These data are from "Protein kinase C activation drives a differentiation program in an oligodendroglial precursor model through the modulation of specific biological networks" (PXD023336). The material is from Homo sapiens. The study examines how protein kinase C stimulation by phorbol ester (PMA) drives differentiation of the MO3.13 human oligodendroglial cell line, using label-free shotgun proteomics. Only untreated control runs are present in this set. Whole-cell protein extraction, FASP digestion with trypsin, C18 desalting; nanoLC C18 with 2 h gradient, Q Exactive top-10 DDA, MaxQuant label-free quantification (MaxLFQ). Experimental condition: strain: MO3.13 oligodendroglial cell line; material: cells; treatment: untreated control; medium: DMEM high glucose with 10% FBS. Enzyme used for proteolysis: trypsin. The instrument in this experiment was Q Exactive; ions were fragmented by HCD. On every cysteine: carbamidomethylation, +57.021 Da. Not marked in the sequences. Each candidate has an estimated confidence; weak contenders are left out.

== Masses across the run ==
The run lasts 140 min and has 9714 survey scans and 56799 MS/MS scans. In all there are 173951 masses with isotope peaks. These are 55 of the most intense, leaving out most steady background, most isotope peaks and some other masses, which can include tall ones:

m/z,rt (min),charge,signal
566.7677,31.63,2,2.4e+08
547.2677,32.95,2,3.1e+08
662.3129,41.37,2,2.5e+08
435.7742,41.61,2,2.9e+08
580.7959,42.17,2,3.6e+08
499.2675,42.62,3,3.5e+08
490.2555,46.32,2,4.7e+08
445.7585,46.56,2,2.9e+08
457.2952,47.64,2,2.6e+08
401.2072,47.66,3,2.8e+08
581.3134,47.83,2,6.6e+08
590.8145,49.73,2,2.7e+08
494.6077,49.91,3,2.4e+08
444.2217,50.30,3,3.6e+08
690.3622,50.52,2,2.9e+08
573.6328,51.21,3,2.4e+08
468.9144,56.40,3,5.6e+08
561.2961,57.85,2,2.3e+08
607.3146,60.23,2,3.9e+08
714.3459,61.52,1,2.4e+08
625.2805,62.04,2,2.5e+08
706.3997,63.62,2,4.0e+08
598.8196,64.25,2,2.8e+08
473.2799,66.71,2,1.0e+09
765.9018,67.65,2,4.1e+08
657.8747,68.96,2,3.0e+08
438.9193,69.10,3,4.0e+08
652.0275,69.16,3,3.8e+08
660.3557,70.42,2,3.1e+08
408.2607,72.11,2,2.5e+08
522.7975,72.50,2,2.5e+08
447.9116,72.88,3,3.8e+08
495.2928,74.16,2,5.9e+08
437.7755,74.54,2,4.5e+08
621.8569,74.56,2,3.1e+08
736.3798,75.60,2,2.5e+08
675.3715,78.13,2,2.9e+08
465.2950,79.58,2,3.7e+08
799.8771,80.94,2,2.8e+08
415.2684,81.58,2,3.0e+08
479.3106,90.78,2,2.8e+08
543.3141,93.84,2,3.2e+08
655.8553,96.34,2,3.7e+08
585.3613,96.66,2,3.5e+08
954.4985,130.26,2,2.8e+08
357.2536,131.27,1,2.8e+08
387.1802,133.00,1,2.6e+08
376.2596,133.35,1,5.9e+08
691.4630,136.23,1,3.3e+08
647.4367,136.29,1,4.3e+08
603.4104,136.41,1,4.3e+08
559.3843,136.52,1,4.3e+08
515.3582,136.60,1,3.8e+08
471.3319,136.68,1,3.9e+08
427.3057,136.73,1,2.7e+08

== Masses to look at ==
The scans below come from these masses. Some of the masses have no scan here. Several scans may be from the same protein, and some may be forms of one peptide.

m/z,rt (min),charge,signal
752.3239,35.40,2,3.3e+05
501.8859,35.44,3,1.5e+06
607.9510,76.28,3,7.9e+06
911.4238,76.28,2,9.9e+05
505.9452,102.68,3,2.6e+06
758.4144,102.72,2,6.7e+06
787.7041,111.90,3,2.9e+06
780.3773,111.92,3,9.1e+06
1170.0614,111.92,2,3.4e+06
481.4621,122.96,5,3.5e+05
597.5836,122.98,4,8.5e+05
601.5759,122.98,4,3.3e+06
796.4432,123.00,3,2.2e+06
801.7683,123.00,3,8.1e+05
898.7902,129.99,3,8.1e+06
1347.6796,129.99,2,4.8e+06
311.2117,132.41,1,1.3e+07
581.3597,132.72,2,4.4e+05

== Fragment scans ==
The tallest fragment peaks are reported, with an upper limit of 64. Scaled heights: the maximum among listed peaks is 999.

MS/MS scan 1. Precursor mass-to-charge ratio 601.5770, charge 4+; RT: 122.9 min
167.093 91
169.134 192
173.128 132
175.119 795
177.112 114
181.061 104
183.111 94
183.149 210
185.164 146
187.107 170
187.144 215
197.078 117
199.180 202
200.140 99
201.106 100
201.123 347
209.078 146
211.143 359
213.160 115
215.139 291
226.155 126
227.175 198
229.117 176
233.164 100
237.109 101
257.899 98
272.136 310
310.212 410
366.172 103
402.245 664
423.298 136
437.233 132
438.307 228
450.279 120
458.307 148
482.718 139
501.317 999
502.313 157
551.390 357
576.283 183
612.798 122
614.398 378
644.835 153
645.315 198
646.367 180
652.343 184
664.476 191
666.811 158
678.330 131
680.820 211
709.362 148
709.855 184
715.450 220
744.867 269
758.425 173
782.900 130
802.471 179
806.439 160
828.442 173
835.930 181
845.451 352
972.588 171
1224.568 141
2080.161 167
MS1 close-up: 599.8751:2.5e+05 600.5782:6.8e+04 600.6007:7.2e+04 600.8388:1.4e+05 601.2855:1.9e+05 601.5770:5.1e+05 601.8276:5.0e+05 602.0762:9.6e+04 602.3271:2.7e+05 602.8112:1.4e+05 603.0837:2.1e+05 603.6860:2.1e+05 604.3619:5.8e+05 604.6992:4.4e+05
Peptide matches:
  KPLVIIAEDVDGEALSTLVLNR and a calcium ion in place of two protons (+37.947 Da), position not fixed by the fragments - 0.90
Source protein: 60 kDa heat shock protein, mitochondrial (HSPD1, P10809)
Explained peaks: [(501.317, "y4"), (175.119, "y1"), (402.245, "y3"), (310.212, "int. PLV"), (614.398, "y5"), (211.143, "b4-17^2+"), (551.390, "b5"), (201.123, "int. LS"), (272.136, "y2-17"), (215.139, "int. TL"), (744.867, "b14^2+"), (438.307, "b4"), (715.450, "y6"), (187.144, "int. TL-28"), (199.180, "int. II-28"), (227.175, "int. II"), (664.476, "b6"), (835.930, "b16-18^2+"), (802.471, "y7"), (644.835, "b12^2+"), (709.362, "b13^2+"), (185.164, "int. LV-28"), (423.298, "int. PLVI"), (173.128, "int. LS-28"), (226.155, "b2"), (213.160, "int. LV"), (183.111, "int. LS-18")]

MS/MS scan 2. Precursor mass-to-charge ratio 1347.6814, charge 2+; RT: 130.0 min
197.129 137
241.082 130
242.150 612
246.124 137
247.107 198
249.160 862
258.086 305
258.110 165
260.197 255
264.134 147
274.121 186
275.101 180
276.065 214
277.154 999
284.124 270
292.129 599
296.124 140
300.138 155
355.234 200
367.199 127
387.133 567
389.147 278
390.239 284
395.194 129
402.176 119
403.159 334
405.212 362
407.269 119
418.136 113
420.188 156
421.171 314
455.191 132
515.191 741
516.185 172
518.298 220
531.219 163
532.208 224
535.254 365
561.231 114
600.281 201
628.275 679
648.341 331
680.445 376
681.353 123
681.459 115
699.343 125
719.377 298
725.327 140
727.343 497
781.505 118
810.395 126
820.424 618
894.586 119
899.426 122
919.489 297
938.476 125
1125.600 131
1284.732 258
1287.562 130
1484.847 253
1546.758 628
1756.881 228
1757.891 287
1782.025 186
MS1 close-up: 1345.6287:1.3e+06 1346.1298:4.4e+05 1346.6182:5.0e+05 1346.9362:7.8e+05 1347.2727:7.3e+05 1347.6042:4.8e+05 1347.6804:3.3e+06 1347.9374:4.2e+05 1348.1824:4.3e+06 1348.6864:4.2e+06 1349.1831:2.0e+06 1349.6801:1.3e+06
Peptide matches:
  YLLQYQEPIPCEQLVTALCDIK - 0.99
Source protein: Proteasome subunit alpha type-4 (PSMA4, P25789)
Explained peaks: [(277.154, "b2"), (249.160, "a2"), (515.191, "int. PCEQ"), (628.275, "int. PCEQL"), (1546.758, "y13"), (820.424, "y7"), (387.133, "int. PCE"), (727.343, "int. PCEQLV"), (535.254, "y4"), (405.212, "int. LQY"), (403.159, "int. YQE-18"), (648.341, "y5"), (421.171, "int. YQE"), (719.377, "y6"), (919.489, "y8"), (1757.891, "y15 M+1"), (390.239, "b3"), (389.147, "int. LCD"), (260.197, "y2"), (1756.881, "y15"), (518.298, "b4"), (355.234, "int. LLQ"), (531.219, "int. CEQL"), (420.188, "int. QYQ"), (725.327, "int. PIPCEQ"), (681.353, "b5"), (418.136, "int. CEQ")]

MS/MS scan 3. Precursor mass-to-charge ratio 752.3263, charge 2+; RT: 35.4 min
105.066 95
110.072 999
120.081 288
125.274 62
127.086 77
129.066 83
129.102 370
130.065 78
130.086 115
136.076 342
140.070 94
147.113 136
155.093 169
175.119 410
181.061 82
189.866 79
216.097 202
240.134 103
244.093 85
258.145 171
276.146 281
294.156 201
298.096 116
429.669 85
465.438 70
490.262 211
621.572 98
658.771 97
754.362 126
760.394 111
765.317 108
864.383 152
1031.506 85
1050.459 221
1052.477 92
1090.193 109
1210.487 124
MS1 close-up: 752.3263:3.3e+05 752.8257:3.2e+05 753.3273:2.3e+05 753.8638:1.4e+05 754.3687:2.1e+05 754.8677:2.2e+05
Peptide matches:
  GVHCWVCDESVR - 0.99
Source protein: DNA primase small subunit (PRIM1, P49642)
Explained peaks: [(110.072, "imm H"), (175.119, "y1"), (129.102, "a2"), (276.146, "b3-18"), (1050.459, "y8"), (490.262, "y4"), (294.156, "b3"), (864.383, "y7"), (1210.487, "y9"), (298.096, "int. HC"), (765.317, "y6")]

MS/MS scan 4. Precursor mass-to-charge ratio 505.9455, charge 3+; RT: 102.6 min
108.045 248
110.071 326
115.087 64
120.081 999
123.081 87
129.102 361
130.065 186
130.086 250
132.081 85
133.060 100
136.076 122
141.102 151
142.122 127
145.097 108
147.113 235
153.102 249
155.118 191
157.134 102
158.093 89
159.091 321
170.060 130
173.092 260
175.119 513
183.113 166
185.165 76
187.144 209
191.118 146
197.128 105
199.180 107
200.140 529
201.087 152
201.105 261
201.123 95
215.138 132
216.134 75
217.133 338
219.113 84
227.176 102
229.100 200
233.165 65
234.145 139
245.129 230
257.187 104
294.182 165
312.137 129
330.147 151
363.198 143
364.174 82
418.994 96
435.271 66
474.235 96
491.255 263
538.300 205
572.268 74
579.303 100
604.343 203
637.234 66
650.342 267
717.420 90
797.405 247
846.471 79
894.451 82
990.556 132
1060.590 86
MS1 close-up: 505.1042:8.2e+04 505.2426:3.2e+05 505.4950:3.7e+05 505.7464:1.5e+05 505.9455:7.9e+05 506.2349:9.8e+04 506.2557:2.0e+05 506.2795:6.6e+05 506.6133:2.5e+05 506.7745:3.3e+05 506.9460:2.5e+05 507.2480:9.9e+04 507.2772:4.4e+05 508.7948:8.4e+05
Peptide matches:
  NIPMTLELLQSTR - 0.99
Source protein: Transcription elongation factor A protein 1 (TCEA1, P23193)
Explained peaks: [(200.140, "a2"), (175.119, "y1"), (491.255, "y4"), (604.343, "y5"), (363.198, "y3"), (474.235, "y4-17"), (717.420, "y6"), (158.093, "y1-17"), (1060.590, "y9"), (846.471, "y7")]

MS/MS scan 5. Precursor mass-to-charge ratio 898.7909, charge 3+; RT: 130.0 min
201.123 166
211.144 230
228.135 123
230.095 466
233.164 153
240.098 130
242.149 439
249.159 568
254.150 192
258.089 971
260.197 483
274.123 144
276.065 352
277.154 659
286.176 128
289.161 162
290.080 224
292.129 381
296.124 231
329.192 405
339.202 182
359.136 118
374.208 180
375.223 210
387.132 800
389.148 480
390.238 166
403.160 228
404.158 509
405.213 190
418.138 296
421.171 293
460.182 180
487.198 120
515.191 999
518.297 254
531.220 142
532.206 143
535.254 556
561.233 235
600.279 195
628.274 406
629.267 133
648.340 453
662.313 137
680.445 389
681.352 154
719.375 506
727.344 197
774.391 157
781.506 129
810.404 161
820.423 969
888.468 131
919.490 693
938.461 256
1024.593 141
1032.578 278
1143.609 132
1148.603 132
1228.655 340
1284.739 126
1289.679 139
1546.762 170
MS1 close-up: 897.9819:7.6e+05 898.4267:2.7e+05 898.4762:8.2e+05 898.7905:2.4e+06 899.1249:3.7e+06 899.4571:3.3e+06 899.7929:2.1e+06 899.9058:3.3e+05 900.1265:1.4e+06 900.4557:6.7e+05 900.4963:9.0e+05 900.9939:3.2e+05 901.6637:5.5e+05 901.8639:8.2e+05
The same neutral mass as scan 2, in a different charge state and at about the same time. Recurring here: scan 2's b4, y2, y4, y5, y6, y7, y8 and y13.
Peptide matches:
  YLLQYQEPIPCEQLVTALCDIK - 0.99
Source protein: Proteasome subunit alpha type-4 (PSMA4, P25789)
Explained peaks: [(515.191, "int. PCEQ"), (820.423, "y7"), (387.132, "int. PCE"), (919.490, "y8"), (277.154, "b2"), (249.159, "a2"), (535.254, "y4"), (719.375, "y6"), (260.197, "y2"), (389.148, "int. LCD"), (648.340, "y5"), (628.274, "int. PCEQL"), (418.138, "int. CEQ"), (421.171, "int. YQE"), (1032.578, "y9"), (938.461, "b7"), (518.297, "b4"), (403.160, "int. YQE-18"), (375.223, "y3"), (727.344, "int. PCEQLV"), (405.213, "int. LQY"), (460.182, "int. ALCD"), (1546.762, "y13"), (390.238, "b3"), (531.220, "int. CEQL"), (1289.679, "y11"), (1148.603, "b9"), (1143.609, "y10-17"), (286.176, "int. TAL")]

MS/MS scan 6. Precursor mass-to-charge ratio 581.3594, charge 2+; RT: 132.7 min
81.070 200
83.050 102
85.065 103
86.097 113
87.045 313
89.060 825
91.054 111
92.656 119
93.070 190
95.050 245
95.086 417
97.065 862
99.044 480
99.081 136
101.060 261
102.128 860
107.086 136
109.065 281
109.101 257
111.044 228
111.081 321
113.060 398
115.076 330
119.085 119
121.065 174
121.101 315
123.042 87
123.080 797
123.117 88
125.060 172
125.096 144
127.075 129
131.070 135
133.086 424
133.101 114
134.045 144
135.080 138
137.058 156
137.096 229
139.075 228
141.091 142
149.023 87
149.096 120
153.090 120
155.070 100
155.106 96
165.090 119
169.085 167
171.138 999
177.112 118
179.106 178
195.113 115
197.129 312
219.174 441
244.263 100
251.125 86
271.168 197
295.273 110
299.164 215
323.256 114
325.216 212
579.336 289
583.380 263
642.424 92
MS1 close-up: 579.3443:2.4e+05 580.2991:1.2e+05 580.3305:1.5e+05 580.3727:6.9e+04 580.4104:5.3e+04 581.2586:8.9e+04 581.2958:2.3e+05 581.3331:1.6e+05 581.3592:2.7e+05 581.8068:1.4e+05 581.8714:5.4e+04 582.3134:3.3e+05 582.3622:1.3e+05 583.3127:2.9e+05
Peptide matches:
  GLSVIIPHVAR - 0.60
Source protein: Leucine-rich repeat-containing protein 14 (LRRC14, Q15048), if the peptide is right
Explained peaks: [(579.336, "y5"), (583.380, "b6"), (86.097, "imm L/I")]

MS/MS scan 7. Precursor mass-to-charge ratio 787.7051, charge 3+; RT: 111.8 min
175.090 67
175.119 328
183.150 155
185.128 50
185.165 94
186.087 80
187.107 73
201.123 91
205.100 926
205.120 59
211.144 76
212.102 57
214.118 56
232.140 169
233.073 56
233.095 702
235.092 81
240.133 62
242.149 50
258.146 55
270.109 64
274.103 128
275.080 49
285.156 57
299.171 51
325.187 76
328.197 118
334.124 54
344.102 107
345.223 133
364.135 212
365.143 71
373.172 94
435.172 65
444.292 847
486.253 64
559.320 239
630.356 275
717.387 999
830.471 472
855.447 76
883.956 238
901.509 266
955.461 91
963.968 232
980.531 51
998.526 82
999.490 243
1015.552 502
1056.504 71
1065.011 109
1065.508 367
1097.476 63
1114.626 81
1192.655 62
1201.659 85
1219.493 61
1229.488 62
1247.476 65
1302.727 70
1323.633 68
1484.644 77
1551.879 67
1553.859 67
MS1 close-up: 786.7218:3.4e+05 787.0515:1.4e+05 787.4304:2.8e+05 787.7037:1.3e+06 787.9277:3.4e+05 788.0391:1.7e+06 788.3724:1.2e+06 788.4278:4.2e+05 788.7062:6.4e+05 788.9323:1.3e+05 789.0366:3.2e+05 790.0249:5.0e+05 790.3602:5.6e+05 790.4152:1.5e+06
Peptide matches: not identified

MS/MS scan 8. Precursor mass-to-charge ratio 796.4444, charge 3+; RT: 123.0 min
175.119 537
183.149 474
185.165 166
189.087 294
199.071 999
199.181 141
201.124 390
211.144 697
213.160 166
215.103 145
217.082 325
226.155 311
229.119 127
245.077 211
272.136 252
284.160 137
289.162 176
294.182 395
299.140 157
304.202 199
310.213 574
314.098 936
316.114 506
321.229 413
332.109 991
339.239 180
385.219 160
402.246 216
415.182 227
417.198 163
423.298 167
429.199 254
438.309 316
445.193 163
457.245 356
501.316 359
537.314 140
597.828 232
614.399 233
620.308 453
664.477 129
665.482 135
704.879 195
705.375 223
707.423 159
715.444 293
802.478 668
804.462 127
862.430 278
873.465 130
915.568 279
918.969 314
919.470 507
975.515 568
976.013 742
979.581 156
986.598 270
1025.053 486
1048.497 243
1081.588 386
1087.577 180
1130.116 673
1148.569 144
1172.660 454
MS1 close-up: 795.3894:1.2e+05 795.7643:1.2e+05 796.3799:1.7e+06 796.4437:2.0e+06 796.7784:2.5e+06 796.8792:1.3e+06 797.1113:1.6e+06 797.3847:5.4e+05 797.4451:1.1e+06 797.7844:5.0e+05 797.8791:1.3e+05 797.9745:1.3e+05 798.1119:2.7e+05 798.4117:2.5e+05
Relative to scan 1, the neutral mass is about 15.97 Da lighter. Shared peaks include that scan's b4, b6, y1, y3, y4, y5, y6 and y7.
Peptide matches:
  KPLVIIAEDVDGEALSTLVLNR + a sodium ion in place of a proton (+21.982 Da) (site open) - 0.90
Source protein: 60 kDa heat shock protein, mitochondrial (HSPD1, P10809)
Explained peaks: [(976.013, "y18^2+ M+1"), (211.144, "b4-17^2+"), (1130.116, "y21^2+"), (802.478, "y7"), (310.213, "int. PLV"), (975.515, "y18^2+"), (175.119, "y1"), (919.470, "y17^2+ M+1"), (316.114, "int. AED"), (1025.053, "y19^2+"), (321.229, "b3-18"), (201.124, "int. LS"), (1081.588, "y20^2+"), (501.316, "y4"), (217.082, "int. ED-28"), (438.309, "b4"), (918.969, "y17^2+"), (226.155, "b2"), (189.087, "int. ST"), (715.444, "y6"), (915.568, "y8"), (862.430, "y16^2+"), (986.598, "y9"), (429.199, "int. IAED"), (272.136, "y2-17"), (614.399, "y5"), (597.828, "y11^2+"), (415.182, "int. AEDV"), (705.375, "y13^2+ M+1"), (402.246, "y3"), (245.077, "int. ED"), (704.879, "y13^2+"), (339.239, "b3"), (289.162, "y2"), (423.298, "int. PLVI"), (213.160, "int. LV"), (185.165, "int. LV-28"), (385.219, "y3-17"), (979.581, "b9"), (215.103, "int. DV"), (664.477, "b6")]

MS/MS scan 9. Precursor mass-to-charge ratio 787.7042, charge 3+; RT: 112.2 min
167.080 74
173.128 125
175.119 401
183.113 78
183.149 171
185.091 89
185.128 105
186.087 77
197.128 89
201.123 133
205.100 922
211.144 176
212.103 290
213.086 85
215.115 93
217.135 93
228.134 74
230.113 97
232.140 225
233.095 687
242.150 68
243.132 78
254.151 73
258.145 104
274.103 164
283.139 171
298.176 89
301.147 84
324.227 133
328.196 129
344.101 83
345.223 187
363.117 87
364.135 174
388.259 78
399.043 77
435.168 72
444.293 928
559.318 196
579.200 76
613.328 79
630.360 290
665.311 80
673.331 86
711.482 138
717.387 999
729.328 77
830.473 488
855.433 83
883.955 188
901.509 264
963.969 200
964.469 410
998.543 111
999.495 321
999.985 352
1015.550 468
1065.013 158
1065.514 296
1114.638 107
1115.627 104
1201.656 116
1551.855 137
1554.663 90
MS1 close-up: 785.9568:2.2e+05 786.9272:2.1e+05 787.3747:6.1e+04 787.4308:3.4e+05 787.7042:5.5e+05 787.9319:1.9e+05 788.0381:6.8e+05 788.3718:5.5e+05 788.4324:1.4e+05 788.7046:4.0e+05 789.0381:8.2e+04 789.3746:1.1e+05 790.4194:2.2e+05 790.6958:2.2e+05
Peptide matches: no reliable match

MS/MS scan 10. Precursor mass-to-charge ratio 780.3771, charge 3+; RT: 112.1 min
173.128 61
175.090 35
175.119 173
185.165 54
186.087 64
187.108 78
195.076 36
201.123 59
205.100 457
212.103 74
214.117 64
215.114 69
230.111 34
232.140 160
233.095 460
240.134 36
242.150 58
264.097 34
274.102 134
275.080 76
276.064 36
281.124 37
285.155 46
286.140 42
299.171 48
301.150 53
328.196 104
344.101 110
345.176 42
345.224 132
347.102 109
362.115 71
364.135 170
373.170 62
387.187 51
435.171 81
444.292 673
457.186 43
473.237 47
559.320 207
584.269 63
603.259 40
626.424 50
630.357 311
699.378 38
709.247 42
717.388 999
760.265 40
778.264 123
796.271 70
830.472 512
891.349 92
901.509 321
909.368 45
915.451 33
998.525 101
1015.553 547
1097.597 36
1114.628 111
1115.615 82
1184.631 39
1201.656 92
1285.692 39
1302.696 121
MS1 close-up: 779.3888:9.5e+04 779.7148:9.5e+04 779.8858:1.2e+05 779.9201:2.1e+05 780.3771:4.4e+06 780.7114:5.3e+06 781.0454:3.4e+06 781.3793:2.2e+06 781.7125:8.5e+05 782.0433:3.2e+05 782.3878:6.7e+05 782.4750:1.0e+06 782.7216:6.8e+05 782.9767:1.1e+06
Peptide matches:
  TMMACGGSIQTSVNALSADVLGR - 0.99
Source protein: T-complex protein 1 subunit eta (CCT7, Q99832)
Explained peaks: [(717.388, "y7"), (444.292, "y4"), (1015.553, "y10"), (830.472, "y8"), (233.095, "b2"), (205.100, "a2"), (901.509, "y9"), (630.357, "y6"), (559.320, "y5"), (175.119, "y1"), (364.135, "b3"), (232.140, "y2"), (274.102, "int. SAD"), (345.224, "y3"), (778.264, "b8-18"), (1302.696, "y13"), (1114.628, "y11"), (328.196, "y3-17"), (998.525, "y10-17"), (891.349, "b9-18"), (1201.656, "y12"), (435.171, "b4"), (187.108, "int. SV"), (275.080, "int. CGG"), (212.103, "int. QT-18"), (362.115, "int. CGGS"), (796.271, "b8"), (215.114, "y2-17"), (186.087, "int. NA"), (214.117, "int. VN"), (373.170, "int. SADV"), (173.128, "int. SI-28"), (201.123, "int. SI"), (242.150, "int. IQ"), (301.150, "int. SVN"), (387.187, "int. LSAD"), (299.171, "int. NAL"), (285.155, "int. VNA"), (909.368, "b9"), (286.140, "int. ADV"), (709.247, "b7"), (1184.631, "y12-17"), (699.378, "y7-18"), (1097.597, "y11-17"), (230.111, "int. QT")]

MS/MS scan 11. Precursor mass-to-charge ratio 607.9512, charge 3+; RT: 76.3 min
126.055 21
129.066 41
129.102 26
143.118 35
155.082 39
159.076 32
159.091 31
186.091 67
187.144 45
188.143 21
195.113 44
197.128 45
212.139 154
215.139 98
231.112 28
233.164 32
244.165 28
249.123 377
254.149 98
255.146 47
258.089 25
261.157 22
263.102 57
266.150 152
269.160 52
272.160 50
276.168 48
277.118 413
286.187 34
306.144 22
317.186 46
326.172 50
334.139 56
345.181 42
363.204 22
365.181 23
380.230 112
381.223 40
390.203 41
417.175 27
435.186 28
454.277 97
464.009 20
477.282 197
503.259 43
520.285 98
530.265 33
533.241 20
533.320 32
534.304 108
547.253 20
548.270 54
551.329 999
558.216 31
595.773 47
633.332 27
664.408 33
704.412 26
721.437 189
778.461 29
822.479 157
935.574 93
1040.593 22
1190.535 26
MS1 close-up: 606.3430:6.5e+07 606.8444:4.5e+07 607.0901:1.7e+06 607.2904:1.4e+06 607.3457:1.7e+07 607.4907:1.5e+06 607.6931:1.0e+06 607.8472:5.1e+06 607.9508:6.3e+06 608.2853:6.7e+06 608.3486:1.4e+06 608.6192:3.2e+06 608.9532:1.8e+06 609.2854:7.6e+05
Peptide matches:
  AGAFDAVPCYHWSVGGK - 0.90
Source protein: Monofunctional C1-tetrahydrofolate synthase, mitochondrial (MTHFD1L, Q6UB35)
Explained peaks: [(595.773, "y10^2+"), (129.066, "b2"), (159.091, "imm W"), (633.332, "y6"), (1190.535, "y10"), (129.102, "y1-18"), (261.157, "y3"), (547.253, "y9^2+"), (533.241, "b6")]

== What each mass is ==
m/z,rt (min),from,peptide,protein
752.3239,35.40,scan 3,GVHCWVCDESVR,PRIM1
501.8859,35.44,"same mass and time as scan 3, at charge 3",GVHCWVCDESVR,PRIM1
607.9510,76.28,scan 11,AGAFDAVPCYHWSVGGK,MTHFD1L
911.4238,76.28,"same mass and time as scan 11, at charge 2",AGAFDAVPCYHWSVGGK,MTHFD1L
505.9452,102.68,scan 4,NIPMTLELLQSTR,TCEA1
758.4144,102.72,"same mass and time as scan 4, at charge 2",NIPMTLELLQSTR,TCEA1
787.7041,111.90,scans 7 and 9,not assigned,-
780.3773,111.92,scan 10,TMMACGGSIQTSVNALSADVLGR,CCT7
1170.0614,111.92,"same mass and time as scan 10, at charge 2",TMMACGGSIQTSVNALSADVLGR,CCT7
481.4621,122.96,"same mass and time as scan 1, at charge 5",KPLVIIAEDVDGEALSTLVLNR with a calcium ion in place of two protons (+37.947 Da); the site is not settled,HSPD1
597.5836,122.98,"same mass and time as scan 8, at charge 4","KPLVIIAEDVDGEALSTLVLNR plus a sodium ion in place of a proton (+21.982 Da), site not determined",HSPD1
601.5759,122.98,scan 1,KPLVIIAEDVDGEALSTLVLNR with a calcium ion in place of two protons (+37.947 Da) (unlocalised),HSPD1
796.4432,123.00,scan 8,KPLVIIAEDVDGEALSTLVLNR + a sodium ion in place of a proton (+21.982 Da) (site open),HSPD1
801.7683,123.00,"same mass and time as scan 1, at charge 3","KPLVIIAEDVDGEALSTLVLNR plus a calcium ion in place of two protons (+37.947 Da), site not determined",HSPD1
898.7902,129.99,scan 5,YLLQYQEPIPCEQLVTALCDIK,PSMA4
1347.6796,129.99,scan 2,YLLQYQEPIPCEQLVTALCDIK,PSMA4
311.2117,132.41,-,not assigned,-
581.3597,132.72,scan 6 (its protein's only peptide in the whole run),GLSVIIPHVAR (uncertain),"LRRC14, if the peptide is right (rests on one peptide)"